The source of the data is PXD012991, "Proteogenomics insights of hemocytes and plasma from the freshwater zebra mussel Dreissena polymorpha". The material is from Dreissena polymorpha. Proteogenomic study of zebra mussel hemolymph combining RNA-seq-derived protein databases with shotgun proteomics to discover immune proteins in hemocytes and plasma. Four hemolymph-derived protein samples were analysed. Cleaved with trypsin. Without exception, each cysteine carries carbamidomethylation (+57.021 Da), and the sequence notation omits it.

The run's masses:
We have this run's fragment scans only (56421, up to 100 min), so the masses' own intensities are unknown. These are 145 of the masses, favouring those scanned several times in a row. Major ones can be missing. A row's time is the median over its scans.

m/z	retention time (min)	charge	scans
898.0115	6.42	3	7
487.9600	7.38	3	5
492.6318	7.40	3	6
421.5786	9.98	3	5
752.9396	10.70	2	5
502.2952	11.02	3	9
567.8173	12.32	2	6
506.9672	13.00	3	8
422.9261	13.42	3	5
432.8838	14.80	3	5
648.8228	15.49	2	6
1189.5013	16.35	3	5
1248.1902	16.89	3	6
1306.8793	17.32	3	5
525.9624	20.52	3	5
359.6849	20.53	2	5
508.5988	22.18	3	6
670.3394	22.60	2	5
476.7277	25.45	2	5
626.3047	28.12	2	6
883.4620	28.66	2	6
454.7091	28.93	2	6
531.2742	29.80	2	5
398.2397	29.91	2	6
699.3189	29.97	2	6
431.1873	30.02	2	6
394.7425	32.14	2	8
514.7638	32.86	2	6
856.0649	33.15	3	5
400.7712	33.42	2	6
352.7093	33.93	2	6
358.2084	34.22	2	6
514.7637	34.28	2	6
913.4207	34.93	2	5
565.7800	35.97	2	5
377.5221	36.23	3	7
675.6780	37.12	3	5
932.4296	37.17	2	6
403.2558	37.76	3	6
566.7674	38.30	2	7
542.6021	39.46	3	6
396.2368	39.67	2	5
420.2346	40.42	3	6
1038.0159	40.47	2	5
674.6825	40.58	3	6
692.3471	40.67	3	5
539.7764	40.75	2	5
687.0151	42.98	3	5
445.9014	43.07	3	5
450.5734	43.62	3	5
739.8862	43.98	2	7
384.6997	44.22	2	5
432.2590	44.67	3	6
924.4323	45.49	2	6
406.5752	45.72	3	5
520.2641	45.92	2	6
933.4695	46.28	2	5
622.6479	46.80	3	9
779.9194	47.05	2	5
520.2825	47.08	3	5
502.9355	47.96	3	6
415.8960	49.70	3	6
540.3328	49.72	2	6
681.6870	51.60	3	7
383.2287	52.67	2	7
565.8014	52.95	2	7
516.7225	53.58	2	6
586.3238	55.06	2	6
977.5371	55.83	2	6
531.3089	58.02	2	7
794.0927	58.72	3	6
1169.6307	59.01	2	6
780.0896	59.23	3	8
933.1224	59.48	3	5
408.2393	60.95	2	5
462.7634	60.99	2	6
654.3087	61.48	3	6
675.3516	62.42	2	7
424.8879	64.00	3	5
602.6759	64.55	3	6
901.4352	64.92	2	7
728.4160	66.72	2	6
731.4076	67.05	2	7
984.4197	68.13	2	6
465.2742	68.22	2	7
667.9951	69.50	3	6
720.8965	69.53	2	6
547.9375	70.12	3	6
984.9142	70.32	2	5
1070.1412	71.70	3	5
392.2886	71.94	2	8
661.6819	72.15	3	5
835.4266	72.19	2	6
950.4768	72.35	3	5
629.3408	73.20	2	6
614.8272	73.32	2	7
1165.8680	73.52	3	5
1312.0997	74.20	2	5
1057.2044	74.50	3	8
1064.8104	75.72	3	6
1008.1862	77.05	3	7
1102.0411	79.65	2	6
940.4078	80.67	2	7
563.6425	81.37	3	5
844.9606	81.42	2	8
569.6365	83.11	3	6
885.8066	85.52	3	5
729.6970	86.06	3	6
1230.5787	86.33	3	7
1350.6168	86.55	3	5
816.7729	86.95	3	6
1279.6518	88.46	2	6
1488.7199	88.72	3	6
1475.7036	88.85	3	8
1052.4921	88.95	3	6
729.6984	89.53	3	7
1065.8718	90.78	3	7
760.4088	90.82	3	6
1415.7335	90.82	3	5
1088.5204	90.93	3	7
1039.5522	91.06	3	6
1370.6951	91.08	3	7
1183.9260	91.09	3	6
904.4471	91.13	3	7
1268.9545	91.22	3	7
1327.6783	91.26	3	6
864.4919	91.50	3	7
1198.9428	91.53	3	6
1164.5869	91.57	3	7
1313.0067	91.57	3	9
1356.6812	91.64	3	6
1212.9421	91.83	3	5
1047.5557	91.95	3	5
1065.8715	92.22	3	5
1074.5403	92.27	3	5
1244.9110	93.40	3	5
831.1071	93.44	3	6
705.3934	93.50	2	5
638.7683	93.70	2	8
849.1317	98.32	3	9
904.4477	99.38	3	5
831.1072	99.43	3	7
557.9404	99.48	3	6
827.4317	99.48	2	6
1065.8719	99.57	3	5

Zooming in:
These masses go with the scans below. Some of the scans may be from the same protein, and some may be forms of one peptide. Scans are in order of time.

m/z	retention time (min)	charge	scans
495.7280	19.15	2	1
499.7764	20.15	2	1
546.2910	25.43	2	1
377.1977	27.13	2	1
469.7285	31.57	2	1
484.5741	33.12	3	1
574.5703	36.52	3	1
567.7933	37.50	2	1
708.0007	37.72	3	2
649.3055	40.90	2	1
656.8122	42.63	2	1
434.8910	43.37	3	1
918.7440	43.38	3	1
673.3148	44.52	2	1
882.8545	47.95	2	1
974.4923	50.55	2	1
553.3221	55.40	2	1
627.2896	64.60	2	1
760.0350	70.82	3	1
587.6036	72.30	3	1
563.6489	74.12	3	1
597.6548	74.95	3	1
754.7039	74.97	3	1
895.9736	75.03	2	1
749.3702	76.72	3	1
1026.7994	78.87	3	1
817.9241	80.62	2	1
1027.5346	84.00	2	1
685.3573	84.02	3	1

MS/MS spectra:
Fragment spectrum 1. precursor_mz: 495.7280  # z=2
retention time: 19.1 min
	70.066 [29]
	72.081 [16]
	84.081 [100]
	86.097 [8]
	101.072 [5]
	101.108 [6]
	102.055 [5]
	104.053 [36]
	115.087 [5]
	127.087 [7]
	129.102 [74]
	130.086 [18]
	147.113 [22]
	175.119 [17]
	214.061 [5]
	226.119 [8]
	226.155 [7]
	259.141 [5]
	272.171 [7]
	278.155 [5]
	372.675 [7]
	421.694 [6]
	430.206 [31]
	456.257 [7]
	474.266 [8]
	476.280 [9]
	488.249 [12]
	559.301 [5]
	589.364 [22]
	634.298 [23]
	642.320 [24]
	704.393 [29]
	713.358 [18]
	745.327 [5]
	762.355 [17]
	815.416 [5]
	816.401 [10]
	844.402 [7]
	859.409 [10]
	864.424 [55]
What each peak is: {"Imm-M": 104.053, "y7++": 430.206, "Imm-P": 70.066, "y5": 634.298, "y6": 762.355, "y1": 175.119, "y7": 859.409, "y4": 474.266, "y6-H2O++": 372.675, "y2": 272.171, "y4-H2O": 456.257, "y7-NH3++": 421.694, "y6-NH3": 745.327, "Imm-Q": 101.072}
Best hit: MPQCTTPR (prob. 0.99)
Source protein: Sushi, von Willebrand factor type A, EGF and pentraxin domain-containing protein 1 (DPMN_153624, A0A9D4J685)

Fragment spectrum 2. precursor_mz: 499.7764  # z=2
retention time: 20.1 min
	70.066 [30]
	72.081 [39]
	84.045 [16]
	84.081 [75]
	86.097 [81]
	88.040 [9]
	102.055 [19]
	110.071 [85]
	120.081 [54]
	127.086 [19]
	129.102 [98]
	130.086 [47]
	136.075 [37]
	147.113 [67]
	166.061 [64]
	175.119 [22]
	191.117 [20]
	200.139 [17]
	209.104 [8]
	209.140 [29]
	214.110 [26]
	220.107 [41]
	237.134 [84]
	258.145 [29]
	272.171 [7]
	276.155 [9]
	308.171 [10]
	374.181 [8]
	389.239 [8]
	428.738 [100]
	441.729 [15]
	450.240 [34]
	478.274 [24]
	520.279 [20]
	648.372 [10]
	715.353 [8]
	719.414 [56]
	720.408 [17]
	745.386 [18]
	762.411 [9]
What each peak is: {"y1-H2O": 129.102, "Imm-H": 110.071, "b2": 237.134, "Imm-L/I": 86.097, "Imm-K-NH3": 84.081, "y1": 147.113, "y1-NH3": 130.086, "Imm-V": 72.081, "y7++": 450.240, "a2": 209.140, "y2-H2O": 258.145, "y4": 520.279, "Imm-E": 102.055, "y6-NH3": 745.386, "Imm-E-H2O": 84.045, "y7-NH3++": 441.729, "b3": 308.171, "y2": 276.155, "y6": 762.411, "int. HA": 209.104, "y3": 389.239}
Best hit: VHAK[Carbamyl]MIEK (prob. 0.85)
Source protein: TCTP domain-containing protein (DPMN_139283, A0A9D4G983)

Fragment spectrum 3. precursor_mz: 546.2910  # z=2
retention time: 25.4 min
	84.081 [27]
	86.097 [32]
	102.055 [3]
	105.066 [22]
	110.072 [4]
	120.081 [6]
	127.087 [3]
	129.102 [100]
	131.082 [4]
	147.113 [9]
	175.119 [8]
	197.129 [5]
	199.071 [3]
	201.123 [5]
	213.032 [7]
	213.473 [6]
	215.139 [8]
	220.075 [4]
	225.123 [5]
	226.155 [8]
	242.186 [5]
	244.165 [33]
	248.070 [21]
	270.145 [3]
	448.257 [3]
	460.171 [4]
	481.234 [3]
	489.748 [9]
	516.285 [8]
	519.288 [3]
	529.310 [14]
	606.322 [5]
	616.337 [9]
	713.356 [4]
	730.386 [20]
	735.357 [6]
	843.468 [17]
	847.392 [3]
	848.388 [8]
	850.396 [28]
What each peak is: {"y1-H2O": 129.102, "y2": 244.165, "Imm-L/I": 86.097, "y8": 850.396, "Imm-K-NH3": 84.081, "y1": 147.113, "y9++": 489.748, "y2-H2O": 226.155, "Imm-F": 120.081, "y7": 735.357, "y6": 606.322, "b2": 242.186, "y4": 448.257, "y5": 519.288, "y9-NH3++": 481.234, "Imm-E": 102.055}
Best hit: LKDESAGFPK (prob. 0.99)
Source protein: TCTP domain-containing protein (DPMN_139283, A0A9D4G983)

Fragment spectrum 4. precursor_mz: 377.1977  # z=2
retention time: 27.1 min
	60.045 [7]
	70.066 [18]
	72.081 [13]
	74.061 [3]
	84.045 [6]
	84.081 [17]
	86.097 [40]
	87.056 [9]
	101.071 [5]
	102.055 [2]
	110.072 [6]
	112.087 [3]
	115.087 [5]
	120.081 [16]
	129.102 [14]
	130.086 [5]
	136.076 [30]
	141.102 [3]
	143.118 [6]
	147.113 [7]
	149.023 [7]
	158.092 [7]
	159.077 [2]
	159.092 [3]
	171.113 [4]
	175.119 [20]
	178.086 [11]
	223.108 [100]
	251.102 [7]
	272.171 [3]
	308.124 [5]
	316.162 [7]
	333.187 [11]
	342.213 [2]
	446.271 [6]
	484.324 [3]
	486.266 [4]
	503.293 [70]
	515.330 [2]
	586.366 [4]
What each peak is: {"a2": 223.108, "y5": 503.293, "Imm-L/I": 86.097, "Imm-Y": 136.076, "y1": 175.119, "y3": 333.187, "b2": 251.102, "y3-NH3": 316.162, "y1-NH3": 158.092, "a1": 60.045, "y4": 446.271, "int. GL-CO": 143.118, "b3": 308.124, "y5-NH3": 486.266, "int. GL": 171.113, "Imm-T": 74.061, "Imm-R-NH3": 112.087, "int. GT": 159.077}
Best hit: SYGLGTR (prob. 0.99)
Source protein: leucine--tRNA ligase (DPMN_112863, A0A9D4KH66)

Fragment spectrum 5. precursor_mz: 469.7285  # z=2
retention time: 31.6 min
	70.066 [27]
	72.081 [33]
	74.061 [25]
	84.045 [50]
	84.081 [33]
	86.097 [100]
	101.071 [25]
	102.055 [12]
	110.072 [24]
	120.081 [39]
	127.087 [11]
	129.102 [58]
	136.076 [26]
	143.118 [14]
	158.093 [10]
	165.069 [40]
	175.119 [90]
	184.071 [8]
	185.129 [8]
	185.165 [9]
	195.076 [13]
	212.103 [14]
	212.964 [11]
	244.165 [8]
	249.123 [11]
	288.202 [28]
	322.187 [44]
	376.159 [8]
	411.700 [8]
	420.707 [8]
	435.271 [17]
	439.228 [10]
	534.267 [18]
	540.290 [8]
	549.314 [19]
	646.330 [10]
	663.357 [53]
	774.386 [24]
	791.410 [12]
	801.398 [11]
What each peak is: {"Imm-L/I": 86.097, "y1": 175.119, "y5": 663.357, "Imm-Q-NH3": 84.045, "Imm-F": 120.081, "y2": 288.202, "Imm-Q": 101.071, "y6-NH3": 774.386, "y4": 549.314, "y3": 435.271, "b2-CH4SO": 212.103, "y6": 791.410, "y1-NH3": 158.093, "y5-NH3": 646.330, "int. NNF": 376.159}
Best hit: M[Oxidation]QNNFLR (prob. 0.99)
Source protein: Uncharacterized protein (DPMN_121836, A0A9D4GNJ1)

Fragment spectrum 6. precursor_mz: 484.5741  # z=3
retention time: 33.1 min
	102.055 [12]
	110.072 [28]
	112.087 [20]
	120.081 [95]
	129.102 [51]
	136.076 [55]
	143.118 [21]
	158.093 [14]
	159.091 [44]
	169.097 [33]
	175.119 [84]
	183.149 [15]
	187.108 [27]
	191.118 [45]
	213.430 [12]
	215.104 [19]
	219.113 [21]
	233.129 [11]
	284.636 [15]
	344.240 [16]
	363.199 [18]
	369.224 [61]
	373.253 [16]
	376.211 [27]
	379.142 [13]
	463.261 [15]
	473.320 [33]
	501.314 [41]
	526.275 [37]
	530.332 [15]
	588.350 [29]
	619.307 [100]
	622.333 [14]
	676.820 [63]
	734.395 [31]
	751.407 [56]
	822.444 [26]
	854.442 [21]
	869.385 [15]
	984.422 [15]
What each peak is: {"y10++": 619.307, "y1": 175.119, "y11++": 676.820, "y3": 369.224, "Imm-W": 159.091, "y8++": 526.275, "y6-NH3": 734.395, "y6++": 376.211, "a2": 187.108, "Imm-R-NH3": 112.087, "b2": 215.104, "y1-NH3": 158.093, "Imm-E": 102.055}
Best hit: VDGEWNPREPPR (prob. 0.99)
Source protein: Sushi, von Willebrand factor type A, EGF and pentraxin domain-containing protein 1 (DPMN_153624, A0A9D4J685)

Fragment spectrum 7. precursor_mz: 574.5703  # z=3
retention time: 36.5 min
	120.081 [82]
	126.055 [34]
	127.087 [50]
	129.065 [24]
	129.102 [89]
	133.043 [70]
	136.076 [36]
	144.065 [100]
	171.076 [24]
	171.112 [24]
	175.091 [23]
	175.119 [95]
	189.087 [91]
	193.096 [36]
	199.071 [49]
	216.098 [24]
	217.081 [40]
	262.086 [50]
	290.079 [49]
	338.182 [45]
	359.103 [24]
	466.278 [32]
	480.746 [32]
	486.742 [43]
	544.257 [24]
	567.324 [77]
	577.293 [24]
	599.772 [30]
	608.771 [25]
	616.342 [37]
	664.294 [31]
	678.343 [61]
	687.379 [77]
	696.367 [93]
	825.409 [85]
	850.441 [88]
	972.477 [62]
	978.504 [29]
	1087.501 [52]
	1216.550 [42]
What each peak is: {"y1": 175.119, "y5": 696.367, "a2": 189.087, "y6": 825.409, "Imm-F": 120.081, "y4": 567.324, "Imm-C(cam)": 133.043, "y7": 972.477, "y8": 1087.501, "int. TC": 262.086, "int. CE": 290.079, "b2-H2O": 199.071, "y2": 338.182, "y7++": 486.742, "y9": 1216.550, "b2": 217.081, "Imm-Y": 136.076, "y3": 466.278, "y10-H2O++": 664.294, "y9-H2O++": 599.772, "y9++": 608.771, "b3-H2O": 359.103, "y8++": 544.257}
Best hit: DTCEEDFEETKYR (prob. 0.99)
Source protein: Uncharacterized protein (DPMN_121836, A0A9D4GNJ1)

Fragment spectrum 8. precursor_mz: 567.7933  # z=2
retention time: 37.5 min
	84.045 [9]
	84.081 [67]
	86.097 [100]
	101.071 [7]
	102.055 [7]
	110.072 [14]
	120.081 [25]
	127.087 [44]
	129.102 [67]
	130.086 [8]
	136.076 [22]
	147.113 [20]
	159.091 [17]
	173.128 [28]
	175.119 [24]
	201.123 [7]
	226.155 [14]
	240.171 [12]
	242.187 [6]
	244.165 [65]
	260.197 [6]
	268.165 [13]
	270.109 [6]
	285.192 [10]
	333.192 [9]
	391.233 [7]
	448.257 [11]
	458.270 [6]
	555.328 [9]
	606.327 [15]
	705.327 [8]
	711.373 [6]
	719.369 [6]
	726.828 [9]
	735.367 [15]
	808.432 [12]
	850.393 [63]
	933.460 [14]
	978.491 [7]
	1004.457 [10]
Compared with scan 3, this peptide measures about 43.00 Da heavier. Recurring here: scan 3's y1, y2, y4, y6, y7 and y8. Moved by the same mass: scan 3's b2 to 285.192.
What each peak is: {"Imm-L/I": 86.097, "Imm-K-NH3": 84.081, "y1-H2O": 129.102, "y2": 244.165, "y8": 850.393, "Imm-F": 120.081, "y1": 147.113, "y6": 606.327, "y7": 735.367, "y2-H2O": 226.155, "b2-NH3": 268.165, "y4": 448.257, "b2": 285.192, "Imm-E-H2O": 84.045, "y1-NH3": 130.086, "y3": 391.233, "Imm-E": 102.055}
Best hit: LK[Carbamyl]DESAGFPK (prob. 0.55); alternatively [Carbamyl]-LKDESAGFPK (prob. 0.30)
The fragments leave the site open.
Source protein: TCTP domain-containing protein (DPMN_139283, A0A9D4G983)

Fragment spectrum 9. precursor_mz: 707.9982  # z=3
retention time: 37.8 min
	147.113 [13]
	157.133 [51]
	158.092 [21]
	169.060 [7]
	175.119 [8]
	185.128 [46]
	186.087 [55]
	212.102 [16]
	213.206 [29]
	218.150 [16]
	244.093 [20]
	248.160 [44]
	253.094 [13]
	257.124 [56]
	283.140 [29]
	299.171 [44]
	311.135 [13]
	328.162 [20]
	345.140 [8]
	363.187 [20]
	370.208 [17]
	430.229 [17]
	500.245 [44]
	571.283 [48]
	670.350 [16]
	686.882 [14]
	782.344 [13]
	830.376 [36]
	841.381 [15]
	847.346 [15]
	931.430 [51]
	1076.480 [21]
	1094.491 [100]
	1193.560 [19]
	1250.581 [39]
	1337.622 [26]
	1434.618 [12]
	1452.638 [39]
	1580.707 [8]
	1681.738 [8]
What each peak is: {"y9": 1094.491, "int. ANA": 257.124, "int. AN": 186.087, "y8": 931.430, "a2": 157.133, "y5": 571.283, "b2": 185.128, "y2": 248.160, "b3": 299.171, "y4": 500.245, "b14": 1452.638, "y11": 1250.581, "y7": 830.376, "y12": 1337.622, "y9-H2O": 1076.480, "int. AN-CO": 158.092, "y3": 363.187, "int. ANAA": 328.162, "int. QD": 244.093, "y10": 1193.560, "b4": 370.208, "b7": 670.350, "y15++": 841.381, "y1": 147.113, "int. HD": 253.094, "y14-NH3++": 782.344, "b14-H2O": 1434.618, "y14": 1580.707, "int. TQD": 345.140, "y15": 1681.738}
Best hit: IANAATQDSGVYTCVAHDTK (prob. 0.99)
Source protein: Uncharacterized protein (DPMN_121836, A0A9D4GNJ1)

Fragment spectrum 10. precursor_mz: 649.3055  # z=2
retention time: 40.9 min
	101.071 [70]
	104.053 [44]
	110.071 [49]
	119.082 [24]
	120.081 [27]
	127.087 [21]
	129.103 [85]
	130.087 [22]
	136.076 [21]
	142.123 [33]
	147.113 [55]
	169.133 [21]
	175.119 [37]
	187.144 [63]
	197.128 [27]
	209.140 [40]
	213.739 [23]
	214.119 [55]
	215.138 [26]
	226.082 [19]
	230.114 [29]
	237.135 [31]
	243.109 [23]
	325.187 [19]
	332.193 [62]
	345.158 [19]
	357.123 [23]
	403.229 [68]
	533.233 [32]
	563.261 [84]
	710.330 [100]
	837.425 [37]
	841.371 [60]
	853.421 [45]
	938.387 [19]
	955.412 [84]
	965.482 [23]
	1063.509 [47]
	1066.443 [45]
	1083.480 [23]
What each peak is: {"y6": 710.330, "y1-H2O": 129.103, "y5": 563.261, "y8": 955.412, "Imm-Q": 101.071, "y4": 403.229, "a2": 187.144, "y3": 332.193, "y7": 841.371, "y1": 147.113, "y9-NH3": 1066.443, "Imm-M": 104.053, "int. TQ": 230.114, "b2-H2O": 197.128, "Imm-F": 120.081, "b2": 215.138, "int. QN": 243.109, "y9": 1083.480, "y1-NH3": 130.087, "b3-H2O": 325.187, "y8-NH3": 938.387}
Best hit: LTQNMFCAGQK (prob. 0.99)
Source protein: Uncharacterized protein (DPMN_121836, A0A9D4GNJ1)

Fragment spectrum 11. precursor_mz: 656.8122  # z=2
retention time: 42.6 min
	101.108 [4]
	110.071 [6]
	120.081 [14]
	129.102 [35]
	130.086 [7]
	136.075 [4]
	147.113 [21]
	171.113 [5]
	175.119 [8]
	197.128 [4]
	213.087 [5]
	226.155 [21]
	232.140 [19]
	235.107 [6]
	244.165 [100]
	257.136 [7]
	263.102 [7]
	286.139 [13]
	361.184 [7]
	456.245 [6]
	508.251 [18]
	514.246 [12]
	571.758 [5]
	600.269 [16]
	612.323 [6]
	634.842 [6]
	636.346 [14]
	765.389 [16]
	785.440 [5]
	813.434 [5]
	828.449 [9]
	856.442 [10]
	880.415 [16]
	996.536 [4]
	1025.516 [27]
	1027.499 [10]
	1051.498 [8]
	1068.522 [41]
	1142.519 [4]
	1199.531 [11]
What each peak is: {"y2": 232.140, "y4": 508.251, "y6": 765.389, "y10++": 600.269, "y7": 880.415, "y5": 636.346, "Imm-F": 120.081, "b3": 286.139, "y8++": 514.246, "y10": 1199.531, "y1": 175.119, "y3": 361.184, "y9++": 571.758, "b2": 171.113, "y9": 1142.519, "Imm-K": 101.108}
Best hit: IGDFDEKFEGR (prob. 0.99)
Source protein: Uncharacterized protein (DPMN_121836, A0A9D4GNJ1)

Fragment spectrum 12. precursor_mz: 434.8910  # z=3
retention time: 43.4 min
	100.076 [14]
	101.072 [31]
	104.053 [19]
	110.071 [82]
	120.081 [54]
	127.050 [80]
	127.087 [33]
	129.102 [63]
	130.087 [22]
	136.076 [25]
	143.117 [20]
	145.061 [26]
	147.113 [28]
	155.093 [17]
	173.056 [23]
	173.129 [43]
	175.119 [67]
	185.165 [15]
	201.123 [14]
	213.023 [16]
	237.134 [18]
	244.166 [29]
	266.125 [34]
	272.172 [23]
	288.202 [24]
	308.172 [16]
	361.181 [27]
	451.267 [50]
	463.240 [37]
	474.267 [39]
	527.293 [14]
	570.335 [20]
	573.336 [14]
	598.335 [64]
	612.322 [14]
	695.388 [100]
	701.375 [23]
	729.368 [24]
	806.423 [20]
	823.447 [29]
What each peak is: {"y5": 695.388, "Imm-H": 110.071, "y1": 175.119, "y4": 598.335, "Imm-F": 120.081, "y3": 451.267, "int. HQ": 266.125, "Imm-Q": 101.072, "y6": 823.447, "a2": 145.061, "Imm-Y": 136.076, "y2": 288.202, "b2": 173.056, "y6-NH3": 806.423, "int. VH": 237.134, "int. AVH": 308.172}
Best hit: GDAVHQPFYIR (prob. 0.99)
Source protein: Uncharacterized protein (DPMN_029014, A0A9D4REV8)

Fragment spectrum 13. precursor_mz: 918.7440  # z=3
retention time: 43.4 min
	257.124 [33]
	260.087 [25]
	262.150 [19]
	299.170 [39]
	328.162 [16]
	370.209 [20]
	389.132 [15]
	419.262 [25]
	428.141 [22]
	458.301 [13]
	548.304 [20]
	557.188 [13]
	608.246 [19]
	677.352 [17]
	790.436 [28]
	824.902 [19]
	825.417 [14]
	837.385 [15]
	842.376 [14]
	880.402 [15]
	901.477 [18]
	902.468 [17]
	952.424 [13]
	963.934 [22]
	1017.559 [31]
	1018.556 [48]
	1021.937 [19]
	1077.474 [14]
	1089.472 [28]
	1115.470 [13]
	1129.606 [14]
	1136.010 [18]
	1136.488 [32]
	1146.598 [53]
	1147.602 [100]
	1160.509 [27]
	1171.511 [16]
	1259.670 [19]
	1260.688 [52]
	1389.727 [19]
What each peak is: no ion series assigned
Best hit: unknown

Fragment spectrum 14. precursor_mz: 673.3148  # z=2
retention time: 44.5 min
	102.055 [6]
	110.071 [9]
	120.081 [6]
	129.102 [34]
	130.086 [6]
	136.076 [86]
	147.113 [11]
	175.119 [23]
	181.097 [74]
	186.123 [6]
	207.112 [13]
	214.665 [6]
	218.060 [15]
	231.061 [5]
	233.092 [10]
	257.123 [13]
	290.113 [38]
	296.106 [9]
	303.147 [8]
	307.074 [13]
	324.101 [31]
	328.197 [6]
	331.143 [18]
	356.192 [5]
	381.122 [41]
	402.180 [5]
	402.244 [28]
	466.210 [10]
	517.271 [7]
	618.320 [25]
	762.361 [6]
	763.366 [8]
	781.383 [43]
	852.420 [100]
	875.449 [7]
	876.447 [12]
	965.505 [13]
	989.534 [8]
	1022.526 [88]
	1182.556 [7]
What each peak is: {"y7": 852.420, "y9": 1022.526, "Imm-Y": 136.076, "y6": 781.383, "b3": 381.122, "b2": 324.101, "y3": 402.244, "y5": 618.320, "y1": 175.119, "int. CGI": 331.143, "int. CG": 218.060, "y8": 965.505, "a2": 296.106, "y6-H2O": 763.366, "y4": 517.271, "y10": 1182.556, "int. CGIA": 402.180}
Best hit: YCGIAYTDQVR (prob. 0.99)
Source protein: Uncharacterized protein (DPMN_121836, A0A9D4GNJ1)

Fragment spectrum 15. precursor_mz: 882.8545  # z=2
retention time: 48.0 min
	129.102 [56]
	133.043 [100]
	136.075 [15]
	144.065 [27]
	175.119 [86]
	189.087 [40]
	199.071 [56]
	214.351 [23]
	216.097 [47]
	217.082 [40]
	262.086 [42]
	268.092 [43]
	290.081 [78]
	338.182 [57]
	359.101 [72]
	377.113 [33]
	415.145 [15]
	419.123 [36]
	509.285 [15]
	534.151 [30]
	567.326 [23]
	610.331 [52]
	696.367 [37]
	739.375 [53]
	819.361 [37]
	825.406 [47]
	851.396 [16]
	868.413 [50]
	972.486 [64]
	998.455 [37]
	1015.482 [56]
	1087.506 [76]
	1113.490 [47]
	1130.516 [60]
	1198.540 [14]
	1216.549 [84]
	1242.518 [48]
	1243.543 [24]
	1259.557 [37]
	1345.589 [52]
Against scan 7, this peptide measures about 43.01 Da heavier. The peaks in common include that scan's b2, y1 and y2. Moved by the same mass: that scan's y3 to 509.285, y4 to 610.331, y5 to 739.375, y6 to 868.413, y7 to 1015.482.
What each peak is: {"Imm-C(cam)": 133.043, "y1": 175.119, "int. CE": 290.081, "b3-H2O": 359.101, "y8": 1130.516, "y2": 338.182, "y7": 1015.482, "b2-H2O": 199.071, "y5": 739.375, "y4": 610.331, "y6": 868.413, "y9-NH3": 1242.518, "y8-NH3": 1113.490, "int. TC": 262.086, "b2": 217.082, "a2": 189.087, "y9": 1259.557, "y7-NH3": 998.455, "int. CEE": 419.123, "b3": 377.113, "int. CEED": 534.151, "y6-NH3": 851.396, "Imm-Y": 136.075, "y3": 509.285}
Best hit: DTCEEDFEETK[Carbamyl]YR (prob. 0.90)
Source protein: Uncharacterized protein (DPMN_121836, A0A9D4GNJ1)

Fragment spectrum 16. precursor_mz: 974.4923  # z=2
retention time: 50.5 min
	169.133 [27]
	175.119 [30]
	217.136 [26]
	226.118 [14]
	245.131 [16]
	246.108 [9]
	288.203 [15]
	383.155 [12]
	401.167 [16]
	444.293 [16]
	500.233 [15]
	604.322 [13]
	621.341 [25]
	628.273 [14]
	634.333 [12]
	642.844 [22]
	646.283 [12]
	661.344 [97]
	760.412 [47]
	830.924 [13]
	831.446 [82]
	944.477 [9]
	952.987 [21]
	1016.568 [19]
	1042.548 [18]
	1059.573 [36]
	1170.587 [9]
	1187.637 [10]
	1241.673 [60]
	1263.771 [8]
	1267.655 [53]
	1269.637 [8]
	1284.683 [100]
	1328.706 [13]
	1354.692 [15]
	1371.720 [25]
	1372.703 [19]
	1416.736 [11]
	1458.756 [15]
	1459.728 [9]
What each peak is: {"y12": 1284.683, "y6": 661.344, "y8": 831.446, "y12-NH3": 1267.655, "y7": 760.412, "y10": 1059.573, "y1": 175.119, "a2": 217.136, "y13": 1371.720, "y12++": 642.844, "y10-NH3": 1042.548, "b2": 245.131, "y4": 444.293, "y14": 1458.756, "y2": 288.203, "y13-NH3": 1354.692, "int. PQ": 226.118, "y5": 604.322, "y12-NH3++": 634.333, "b7-H2O": 646.283, "y11": 1187.637, "int. TGS": 246.108}
Best hit: LMTGSSSPQGK[Carbamyl]AVGCGVLR (prob. 0.90)
Source protein: Uncharacterized protein (DPMN_121836, A0A9D4GNJ1)

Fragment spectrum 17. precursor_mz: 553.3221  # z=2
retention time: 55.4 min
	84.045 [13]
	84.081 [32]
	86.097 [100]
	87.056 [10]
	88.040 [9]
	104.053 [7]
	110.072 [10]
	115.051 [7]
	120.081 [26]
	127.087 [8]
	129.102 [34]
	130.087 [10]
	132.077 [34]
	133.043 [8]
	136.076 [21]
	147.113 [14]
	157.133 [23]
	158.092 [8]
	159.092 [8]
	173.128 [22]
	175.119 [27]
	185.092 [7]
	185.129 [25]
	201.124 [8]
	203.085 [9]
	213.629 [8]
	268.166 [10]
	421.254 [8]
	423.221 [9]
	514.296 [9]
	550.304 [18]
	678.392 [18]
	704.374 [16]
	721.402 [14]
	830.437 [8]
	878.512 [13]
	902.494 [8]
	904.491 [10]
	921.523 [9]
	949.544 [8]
What each peak is: {"Imm-L/I": 86.097, "y1": 175.119, "Imm-F": 120.081, "b2": 185.129, "a2": 157.133, "int. TV-CO": 173.128, "y4": 550.304, "y5-NH3": 704.374, "y5": 721.402, "Imm-E-H2O": 84.045, "b3-H2O": 268.166, "y7-NH3": 904.491, "y7": 921.523, "y3": 421.254, "int. TV": 201.124, "y1-NH3": 158.092}
Best hit: IATVK[Carbamyl]EVFR (prob. 0.90)
Source protein: phosphoenolpyruvate mutase (DPMN_014775, A0A9D4N7Y8)

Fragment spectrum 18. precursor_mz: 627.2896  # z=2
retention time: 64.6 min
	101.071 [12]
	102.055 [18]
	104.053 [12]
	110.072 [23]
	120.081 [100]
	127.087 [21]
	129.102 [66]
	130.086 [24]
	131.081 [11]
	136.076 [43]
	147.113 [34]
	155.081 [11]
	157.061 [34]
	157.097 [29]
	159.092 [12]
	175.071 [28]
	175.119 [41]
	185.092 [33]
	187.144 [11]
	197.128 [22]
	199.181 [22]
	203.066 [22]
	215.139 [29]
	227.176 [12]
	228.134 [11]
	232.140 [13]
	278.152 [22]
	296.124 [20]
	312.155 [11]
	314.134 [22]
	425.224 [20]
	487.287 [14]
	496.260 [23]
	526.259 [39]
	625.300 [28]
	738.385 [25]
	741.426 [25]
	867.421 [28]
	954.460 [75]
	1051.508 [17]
What each peak is: {"Imm-F": 120.081, "y8": 954.460, "y1-H2O": 129.102, "y9++": 526.259, "y1": 147.113, "int. PS": 185.092, "int. PS-CO": 157.097, "y5": 625.300, "a2": 175.071, "y7": 867.421, "y6": 738.385, "y1-NH3": 130.086, "y4": 496.260, "int. PSE": 314.134, "b2": 203.066, "y2": 278.152, "y3": 425.224, "int. PSE-H2O": 296.124, "Imm-E": 102.055, "y9": 1051.508, "Imm-M": 104.053}
Best hit: SDPSEIEAFMK (prob. 0.99)
Source protein: phosphoenolpyruvate mutase (DPMN_014775, A0A9D4N7Y8)

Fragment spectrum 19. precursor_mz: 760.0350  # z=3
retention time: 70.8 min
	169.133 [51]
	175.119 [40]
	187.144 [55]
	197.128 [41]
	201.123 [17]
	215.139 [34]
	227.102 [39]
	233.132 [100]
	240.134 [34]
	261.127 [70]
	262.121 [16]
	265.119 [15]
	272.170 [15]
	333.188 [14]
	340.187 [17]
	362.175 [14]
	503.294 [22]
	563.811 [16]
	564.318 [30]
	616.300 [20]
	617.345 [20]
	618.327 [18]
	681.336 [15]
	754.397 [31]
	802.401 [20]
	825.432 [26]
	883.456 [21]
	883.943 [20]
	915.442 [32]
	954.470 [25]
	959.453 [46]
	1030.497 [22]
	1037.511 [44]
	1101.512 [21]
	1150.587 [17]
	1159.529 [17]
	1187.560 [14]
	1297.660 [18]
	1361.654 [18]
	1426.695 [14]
What each peak is: {"a2": 233.132, "b2": 261.127, "int. LT-CO": 187.144, "y10-CH4SO": 1037.511, "b2-CH4SO": 197.128, "y1": 175.119, "int. PE": 227.102, "int. LT": 215.139, "y16++": 915.442, "y7": 754.397, "y8": 825.432, "y9": 954.470, "y5": 503.294, "y10": 1101.512, "int. PELEF": 616.300, "y14++": 802.401, "y12-CH4SO": 1297.660, "y12": 1361.654, "int. PEL": 340.187, "int. IS": 201.123, "y12++": 681.336, "b3": 362.175, "y3": 333.188}
Best hit: M[Oxidation]LTSPELEFIM[Oxidation]EAHNGISAR (prob. 0.99)
Source protein: phosphoenolpyruvate mutase (DPMN_014775, A0A9D4N7Y8)

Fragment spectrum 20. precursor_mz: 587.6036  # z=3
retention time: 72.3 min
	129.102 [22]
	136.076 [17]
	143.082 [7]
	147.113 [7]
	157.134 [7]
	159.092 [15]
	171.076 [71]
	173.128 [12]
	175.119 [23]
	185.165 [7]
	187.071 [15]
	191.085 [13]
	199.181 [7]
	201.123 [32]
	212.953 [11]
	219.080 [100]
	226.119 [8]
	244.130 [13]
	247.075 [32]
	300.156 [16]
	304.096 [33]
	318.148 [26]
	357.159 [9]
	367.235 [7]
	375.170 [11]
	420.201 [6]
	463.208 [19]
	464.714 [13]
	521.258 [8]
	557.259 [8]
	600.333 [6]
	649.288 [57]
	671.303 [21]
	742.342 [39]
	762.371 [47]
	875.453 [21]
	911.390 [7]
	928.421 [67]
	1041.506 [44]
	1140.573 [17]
What each peak is: {"a2": 219.080, "y7": 928.421, "y8": 1041.506, "y6": 742.342, "b3": 304.096, "b2": 247.075, "int. VSM": 318.148, "y1": 175.119, "y5": 671.303, "y9": 1140.573, "Imm-W": 159.092, "int. GVS": 244.130, "y7++": 464.714, "int. MGVS": 375.170, "y4": 557.259, "int. GVS-H2O": 226.119, "y8++": 521.258, "y7-NH3": 911.390, "y3": 420.201}
Best hit: DMGVSMVIWANHNMR (prob. 0.99)
Source protein: phosphoenolpyruvate mutase (DPMN_014775, A0A9D4N7Y8)
Apparently also in the isolation window: EGLLLWCQR (2+, m/z 587.81): b2 187.071, b3 300.156, y3 463.208, y4 649.288, y5 762.371, y6 875.453

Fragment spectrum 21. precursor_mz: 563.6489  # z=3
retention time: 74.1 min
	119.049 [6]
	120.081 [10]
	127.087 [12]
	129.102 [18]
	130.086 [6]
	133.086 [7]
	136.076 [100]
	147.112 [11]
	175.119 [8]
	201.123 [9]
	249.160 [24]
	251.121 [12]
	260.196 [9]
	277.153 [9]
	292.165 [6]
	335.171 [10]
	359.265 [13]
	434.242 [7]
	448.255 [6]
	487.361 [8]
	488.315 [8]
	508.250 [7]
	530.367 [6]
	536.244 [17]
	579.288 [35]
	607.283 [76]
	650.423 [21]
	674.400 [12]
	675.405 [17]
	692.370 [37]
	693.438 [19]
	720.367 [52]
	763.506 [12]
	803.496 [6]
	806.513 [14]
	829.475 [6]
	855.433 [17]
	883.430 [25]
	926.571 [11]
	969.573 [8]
What each peak is: no ion series assigned
Best hit: unknown

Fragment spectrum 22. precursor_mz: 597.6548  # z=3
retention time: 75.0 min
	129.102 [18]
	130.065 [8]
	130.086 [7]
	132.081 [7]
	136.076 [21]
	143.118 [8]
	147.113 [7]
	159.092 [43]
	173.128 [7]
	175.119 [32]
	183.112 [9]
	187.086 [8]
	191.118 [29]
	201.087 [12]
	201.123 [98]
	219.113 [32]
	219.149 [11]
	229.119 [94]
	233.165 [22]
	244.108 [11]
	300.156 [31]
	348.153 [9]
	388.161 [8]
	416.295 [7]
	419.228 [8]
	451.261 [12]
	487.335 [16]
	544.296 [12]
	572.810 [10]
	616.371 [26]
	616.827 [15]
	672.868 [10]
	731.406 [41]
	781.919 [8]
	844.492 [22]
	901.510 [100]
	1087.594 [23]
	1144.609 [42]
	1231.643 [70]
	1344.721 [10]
What each peak is: {"y8": 901.510, "a2": 201.123, "b2": 229.119, "y11": 1231.643, "Imm-W": 159.092, "y10": 1144.609, "y6": 731.406, "int. AF": 219.113, "y1": 175.119, "b3": 300.156, "int. AF-CO": 191.118, "y5": 616.371, "y9": 1087.594, "y7": 844.492, "y4": 487.335, "y9++": 544.296, "int. EA": 201.087, "y8++": 451.261, "int. GW": 244.108, "y12++": 672.868, "y12": 1344.721, "y10++": 572.810, "int. EAF": 348.153, "y14++": 781.919, "int. SGWG": 388.161, "int. AFIS": 419.228, "y3": 416.295}
Best hit: VEAFISGWGLDEALKR (prob. 0.99)
Source protein: phosphoenolpyruvate mutase (DPMN_014775, A0A9D4N7Y8)

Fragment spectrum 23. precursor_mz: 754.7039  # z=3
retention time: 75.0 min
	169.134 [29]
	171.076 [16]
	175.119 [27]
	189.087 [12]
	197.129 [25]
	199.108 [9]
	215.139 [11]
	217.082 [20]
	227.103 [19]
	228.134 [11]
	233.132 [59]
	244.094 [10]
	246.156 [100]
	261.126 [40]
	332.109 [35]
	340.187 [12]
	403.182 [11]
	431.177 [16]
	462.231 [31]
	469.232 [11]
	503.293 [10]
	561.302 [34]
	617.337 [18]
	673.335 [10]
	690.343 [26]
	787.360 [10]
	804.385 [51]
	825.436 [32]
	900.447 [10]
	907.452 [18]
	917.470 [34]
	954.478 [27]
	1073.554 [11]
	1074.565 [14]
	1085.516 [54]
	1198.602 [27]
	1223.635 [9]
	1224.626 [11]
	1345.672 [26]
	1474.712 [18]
Relative to scan 19, the neutral mass is about 15.99 Da lighter. Recurring here: scan 19's b2, y1, y5, y8 and y9. Moved by the same mass, divided by the ion's charge: scan 19's y10 to 1085.516, y12 to 1345.672, y12++ to 673.335, y16++ to 907.452.
What each peak is: {"y2": 246.156, "a2": 233.132, "y10": 1085.516, "b2": 261.126, "y8": 825.436, "y9": 954.478, "y11": 1198.602, "y1": 175.119, "y12": 1345.672, "b2-CH4SO": 197.129, "int. PE": 227.103, "y6": 617.337, "y16++": 907.452, "y13": 1474.712, "int. TS-H2O": 171.076, "int. TS": 189.087, "int. PEL": 340.187, "y9-NH3++": 469.232, "int. LT": 215.139, "y5": 503.293, "y12++": 673.335, "int. PE-CO": 199.108}
Best hit: M[Oxidation]LTSPELEFIMEAHNGISAR (prob. 0.99)
Source protein: phosphoenolpyruvate mutase (DPMN_014775, A0A9D4N7Y8)

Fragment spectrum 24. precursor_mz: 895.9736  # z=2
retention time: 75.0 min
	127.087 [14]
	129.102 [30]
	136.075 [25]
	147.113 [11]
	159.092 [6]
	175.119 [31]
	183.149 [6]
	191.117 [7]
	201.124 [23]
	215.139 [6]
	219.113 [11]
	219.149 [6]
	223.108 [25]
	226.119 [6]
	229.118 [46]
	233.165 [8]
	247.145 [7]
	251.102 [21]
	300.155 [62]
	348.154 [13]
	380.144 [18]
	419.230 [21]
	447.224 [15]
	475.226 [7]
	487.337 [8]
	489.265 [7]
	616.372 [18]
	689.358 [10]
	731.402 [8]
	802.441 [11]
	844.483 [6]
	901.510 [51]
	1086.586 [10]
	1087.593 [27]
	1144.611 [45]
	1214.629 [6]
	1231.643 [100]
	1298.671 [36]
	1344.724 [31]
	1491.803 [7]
The same neutral mass as scan 22, in a different charge state and at about the same time. Shared peaks include scan 22's y5, y6, y7, y8, y9, y10, y11 and y12.
What each peak is: {"y11": 1231.643, "b3": 300.155, "y8": 901.510, "b2": 229.118, "y10": 1144.611, "y12": 1344.724, "y1": 175.119, "y9": 1087.593, "a2": 201.124, "a4": 419.230, "y5": 616.372, "b4": 447.224, "int. EAF": 348.154, "int. AF": 219.113, "y6": 731.402, "y4": 487.337, "y13": 1491.803, "int. AF-CO": 191.117, "Imm-W": 159.092, "y7": 844.483}
Best hit: VEAFISGWGLDEALKR (prob. 0.99)
Source protein: phosphoenolpyruvate mutase (DPMN_014775, A0A9D4N7Y8)

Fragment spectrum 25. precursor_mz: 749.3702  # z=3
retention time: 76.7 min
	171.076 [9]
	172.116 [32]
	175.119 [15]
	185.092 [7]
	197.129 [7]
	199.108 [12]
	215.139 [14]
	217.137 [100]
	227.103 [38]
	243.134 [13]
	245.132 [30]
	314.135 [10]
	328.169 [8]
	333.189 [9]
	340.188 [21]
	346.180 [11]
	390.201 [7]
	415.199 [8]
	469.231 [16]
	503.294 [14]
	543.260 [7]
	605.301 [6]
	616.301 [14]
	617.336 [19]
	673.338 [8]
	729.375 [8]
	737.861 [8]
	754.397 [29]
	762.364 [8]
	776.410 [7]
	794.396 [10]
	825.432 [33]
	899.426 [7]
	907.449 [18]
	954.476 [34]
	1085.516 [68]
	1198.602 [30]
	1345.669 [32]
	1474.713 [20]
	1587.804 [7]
Compared with scan 23, the neutral mass is about 16.00 Da lighter. Shared peaks include scan 23's y8, y9, y10, y11, y12, y12++, y13 and y16++. Moved by the same mass: scan 23's b2 to 245.132.
What each peak is: {"a2": 217.137, "y10": 1085.516, "int. PE": 227.103, "y9": 954.476, "y8": 825.432, "y12": 1345.669, "y11": 1198.602, "b2": 245.132, "y7": 754.397, "int. PEL": 340.188, "y13": 1474.713, "y6": 617.336, "y16++": 907.449, "y9-NH3++": 469.231, "y1": 175.119, "int. PELEF": 616.301, "int. LT": 215.139, "y5": 503.294, "int. EL": 243.134, "int. PE-CO": 199.108, "b3": 346.180, "y14++": 794.396, "int. SPE": 314.135, "y3": 333.189, "b4-H2O": 415.199, "y13++": 737.861, "y12++": 673.338, "b3-H2O": 328.169, "y10++": 543.260, "int. LT-H2O": 197.129, "int. LEF": 390.201, "y14": 1587.804, "int. SP": 185.092}
Best hit: MLTSPELEFIMEAHNGISAR (prob. 0.99)
Source protein: phosphoenolpyruvate mutase (DPMN_014775, A0A9D4N7Y8)

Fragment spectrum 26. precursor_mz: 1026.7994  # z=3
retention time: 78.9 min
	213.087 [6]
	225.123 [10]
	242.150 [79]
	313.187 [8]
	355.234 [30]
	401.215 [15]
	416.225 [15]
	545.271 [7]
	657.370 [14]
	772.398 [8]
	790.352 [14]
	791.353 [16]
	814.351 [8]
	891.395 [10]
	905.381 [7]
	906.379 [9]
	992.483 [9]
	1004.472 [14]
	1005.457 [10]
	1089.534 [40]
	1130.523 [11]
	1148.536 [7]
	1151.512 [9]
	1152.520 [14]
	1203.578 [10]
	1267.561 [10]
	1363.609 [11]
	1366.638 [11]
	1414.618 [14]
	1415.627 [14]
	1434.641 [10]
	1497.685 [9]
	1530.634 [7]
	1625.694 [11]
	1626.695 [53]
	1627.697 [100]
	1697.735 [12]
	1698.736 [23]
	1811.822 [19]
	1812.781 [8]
What each peak is: {"int. LQ": 242.150, "y10": 1089.534, "y14++": 791.353, "y4": 416.225, "y6": 657.370, "b8": 1004.472, "b12": 1366.638, "y12": 1363.609, "b10-H2O": 1130.523, "b7": 891.395, "y11": 1203.578, "y13": 1434.641, "y21++": 1151.512, "y9": 992.483, "b13": 1497.685, "y7": 772.398, "y10++": 545.271, "b10": 1148.536}
Best hit: RLDDNYNIGSFAMFACNPGYDLQGPSR (prob. 0.99)
Source protein: Sushi, von Willebrand factor type A, EGF and pentraxin domain-containing protein 1 (DPMN_153624, A0A9D4J685)

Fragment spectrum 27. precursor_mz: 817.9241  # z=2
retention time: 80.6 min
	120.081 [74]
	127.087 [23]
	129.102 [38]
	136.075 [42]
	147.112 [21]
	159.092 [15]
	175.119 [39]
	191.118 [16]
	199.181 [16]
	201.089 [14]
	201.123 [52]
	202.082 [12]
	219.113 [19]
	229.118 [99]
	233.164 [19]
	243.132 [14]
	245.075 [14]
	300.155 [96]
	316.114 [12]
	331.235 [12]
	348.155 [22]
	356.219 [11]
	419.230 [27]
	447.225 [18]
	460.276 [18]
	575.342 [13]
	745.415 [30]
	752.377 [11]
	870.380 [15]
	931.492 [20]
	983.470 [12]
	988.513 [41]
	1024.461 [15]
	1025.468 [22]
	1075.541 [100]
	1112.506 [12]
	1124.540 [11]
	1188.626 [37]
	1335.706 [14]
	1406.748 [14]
Compared with scan 24, the neutral mass is about 156.10 Da lighter. The peaks in common include that scan's b2, b3 and b4. Shifted by that mass: scan 24's y4 to 331.235 (y3 here), y5 to 460.276 (y4 here), y8 to 745.415 (y7 here), y9 to 931.492 (y8 here), y10 to 988.513 (y9 here).
What each peak is: {"y10": 1075.541, "b2": 229.118, "b3": 300.155, "Imm-F": 120.081, "a2": 201.123, "y9": 988.513, "y1-H2O": 129.102, "y11": 1188.626, "y7": 745.415, "a4": 419.230, "int. EAF": 348.155, "y1": 147.112, "y8": 931.492, "int. AF": 219.113, "y4": 460.276, "b4": 447.225, "int. AF-CO": 191.118, "Imm-W": 159.092, "y12": 1335.706, "int. EA": 201.089, "int. DE": 245.075, "y13": 1406.748, "int. DEA": 316.114, "y3": 331.235}
Best hit: VEAFISGWGLDEALK (prob. 0.99)
Source protein: phosphoenolpyruvate mutase (DPMN_014775, A0A9D4N7Y8)

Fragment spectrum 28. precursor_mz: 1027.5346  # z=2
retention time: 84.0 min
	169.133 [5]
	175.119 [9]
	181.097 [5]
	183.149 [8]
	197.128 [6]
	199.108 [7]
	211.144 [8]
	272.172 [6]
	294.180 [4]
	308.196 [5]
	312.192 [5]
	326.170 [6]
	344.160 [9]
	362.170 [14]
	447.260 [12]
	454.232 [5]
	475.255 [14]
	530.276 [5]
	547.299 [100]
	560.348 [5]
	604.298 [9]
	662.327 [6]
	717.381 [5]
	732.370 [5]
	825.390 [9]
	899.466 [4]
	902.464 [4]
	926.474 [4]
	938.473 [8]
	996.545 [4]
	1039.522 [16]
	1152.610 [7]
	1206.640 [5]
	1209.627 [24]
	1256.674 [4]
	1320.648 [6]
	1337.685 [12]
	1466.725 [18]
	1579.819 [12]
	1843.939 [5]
What each peak is: {"y4": 547.299, "y10": 1209.627, "y12": 1466.725, "y8": 1039.522, "b4": 475.255, "int. PTY": 362.170, "a4": 447.260, "y11": 1337.685, "y13": 1579.819, "y1": 175.119, "int. PTY-H2O": 344.160, "int. PTYLE": 604.298, "y6": 825.390, "b2": 211.144, "a2": 183.149, "y7": 938.473, "y9": 1152.610, "int. PT": 199.108, "y11-NH3": 1320.648, "y5": 662.327, "y15": 1843.939, "int. PT-H2O": 181.097, "b3": 312.192, "y4-NH3": 530.276, "b6": 717.381, "b8": 902.464, "b3-H2O": 294.180}
Best hit: IPTYLEQGLTLYDPFQR (prob. 0.99)
Source protein: a variant or close relative of Sushi, von Willebrand factor type A, EGF and pentraxin domain-containing protein 1 (DPMN_153624, A0A9D4J685)

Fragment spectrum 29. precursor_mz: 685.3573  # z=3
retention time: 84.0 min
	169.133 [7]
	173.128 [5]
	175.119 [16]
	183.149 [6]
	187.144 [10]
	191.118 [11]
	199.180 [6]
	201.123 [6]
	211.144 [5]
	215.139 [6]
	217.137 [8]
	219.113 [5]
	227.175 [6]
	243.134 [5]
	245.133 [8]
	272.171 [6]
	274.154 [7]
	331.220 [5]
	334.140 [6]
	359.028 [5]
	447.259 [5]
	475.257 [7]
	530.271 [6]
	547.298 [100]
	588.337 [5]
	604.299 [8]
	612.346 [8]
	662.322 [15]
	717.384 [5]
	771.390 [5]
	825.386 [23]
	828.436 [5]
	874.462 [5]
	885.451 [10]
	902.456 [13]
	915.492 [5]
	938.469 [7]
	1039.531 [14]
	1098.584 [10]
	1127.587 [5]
Same neutral mass as scan 28, in a different charge state and at about the same time. Recurring here: scan 28's b6, b8, y1, y4, y5, y6, y7 and y8.
What each peak is: {"y4": 547.298, "y6": 825.386, "y1": 175.119, "y5": 662.322, "y8": 1039.531, "b8": 902.456, "int. LT-CO": 187.144, "b10-H2O": 1098.584, "b8-NH3": 885.451, "int. PTYLE": 604.299, "y7": 938.469, "b4": 475.257, "y4++": 274.154, "y4-NH3": 530.271, "a2": 183.149, "int. LT": 215.139, "b6": 717.384, "b5": 588.337, "a4": 447.259, "int. LE": 243.134, "a8": 874.462, "b2": 211.144}
Best hit: IPTYLEQGLTLYDPFQR (prob. 0.99)
Source protein: a variant or close relative of Sushi, von Willebrand factor type A, EGF and pentraxin domain-containing protein 1 (DPMN_153624, A0A9D4J685)

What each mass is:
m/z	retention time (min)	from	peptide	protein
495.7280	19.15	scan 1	MPQCTTPR	Sushi, von Willebrand factor type A, EGF and pentraxin domain-containing protein 1 (A0A9D4J685)
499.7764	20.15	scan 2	VHAK[Carbamyl]MIEK	TCTP domain-containing protein (A0A9D4G983)
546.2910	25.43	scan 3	LKDESAGFPK	TCTP domain-containing protein (A0A9D4G983)
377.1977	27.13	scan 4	SYGLGTR	leucine--tRNA ligase (A0A9D4KH66)
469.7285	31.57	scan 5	M[Oxidation]QNNFLR	Uncharacterized protein (A0A9D4GNJ1)
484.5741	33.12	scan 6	VDGEWNPREPPR	Sushi, von Willebrand factor type A, EGF and pentraxin domain-containing protein 1 (A0A9D4J685)
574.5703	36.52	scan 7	DTCEEDFEETKYR	Uncharacterized protein (A0A9D4GNJ1)
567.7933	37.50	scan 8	LK[Carbamyl]DESAGFPK (site uncertain)	TCTP domain-containing protein (A0A9D4G983)
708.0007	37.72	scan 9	IANAATQDSGVYTCVAHDTK	Uncharacterized protein (A0A9D4GNJ1)
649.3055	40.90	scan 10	LTQNMFCAGQK	Uncharacterized protein (A0A9D4GNJ1)
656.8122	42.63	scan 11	IGDFDEKFEGR	Uncharacterized protein (A0A9D4GNJ1)
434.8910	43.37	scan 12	GDAVHQPFYIR	Uncharacterized protein (A0A9D4REV8)
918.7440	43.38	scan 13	no label	-
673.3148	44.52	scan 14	YCGIAYTDQVR	Uncharacterized protein (A0A9D4GNJ1)
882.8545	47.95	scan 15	DTCEEDFEETK[Carbamyl]YR	Uncharacterized protein (A0A9D4GNJ1)
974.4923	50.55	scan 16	LMTGSSSPQGK[Carbamyl]AVGCGVLR	Uncharacterized protein (A0A9D4GNJ1)
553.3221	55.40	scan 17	IATVK[Carbamyl]EVFR	phosphoenolpyruvate mutase (A0A9D4N7Y8)
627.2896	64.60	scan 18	SDPSEIEAFMK	phosphoenolpyruvate mutase (A0A9D4N7Y8)
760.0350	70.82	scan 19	M[Oxidation]LTSPELEFIM[Oxidation]EAHNGISAR	phosphoenolpyruvate mutase (A0A9D4N7Y8)
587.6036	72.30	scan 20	DMGVSMVIWANHNMR	phosphoenolpyruvate mutase (A0A9D4N7Y8)
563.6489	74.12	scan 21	no label	-
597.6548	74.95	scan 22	VEAFISGWGLDEALKR	phosphoenolpyruvate mutase (A0A9D4N7Y8)
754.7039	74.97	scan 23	M[Oxidation]LTSPELEFIMEAHNGISAR	phosphoenolpyruvate mutase (A0A9D4N7Y8)
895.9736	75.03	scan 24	VEAFISGWGLDEALKR	phosphoenolpyruvate mutase (A0A9D4N7Y8)
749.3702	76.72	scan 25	MLTSPELEFIMEAHNGISAR	phosphoenolpyruvate mutase (A0A9D4N7Y8)
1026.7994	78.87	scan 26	RLDDNYNIGSFAMFACNPGYDLQGPSR	Sushi, von Willebrand factor type A, EGF and pentraxin domain-containing protein 1 (A0A9D4J685)
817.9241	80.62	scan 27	VEAFISGWGLDEALK	phosphoenolpyruvate mutase (A0A9D4N7Y8)
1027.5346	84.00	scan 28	IPTYLEQGLTLYDPFQR	a variant or close relative of Sushi, von Willebrand factor type A, EGF and pentraxin domain-containing protein 1 (A0A9D4J685)
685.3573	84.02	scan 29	IPTYLEQGLTLYDPFQR	a variant or close relative of Sushi, von Willebrand factor type A, EGF and pentraxin domain-containing protein 1 (A0A9D4J685)

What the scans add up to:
- Scans 1, 6, 26, 28 and 29: 4 peptides of Sushi, von Willebrand factor type A, EGF and pentraxin domain-containing protein 1 (DPMN_153624, A0A9D4J685) or of its close relatives.
- Scans 2, 3 and 8: 2 peptides of TCTP domain-containing protein (DPMN_139283, A0A9D4G983). These scans cover residues 31-38 and 78-87 of its 181 residues.
- Scans 5, 7, 9, 10, 11, 14, 15 and 16: 7 peptides of Uncharacterized protein (DPMN_121836, A0A9D4GNJ1). These scans cover residues 32-42, 116-142, 163-173, 305-323 and 344-367 of its 442 residues.
- Scans 17, 18, 19, 20, 22, 23, 24, 25 and 27: 6 peptides of phosphoenolpyruvate mutase (DPMN_014775, A0A9D4N7Y8). These scans cover residues 57-76, 203-218, 237-247, 272-286 and 312-320 of its 338 residues.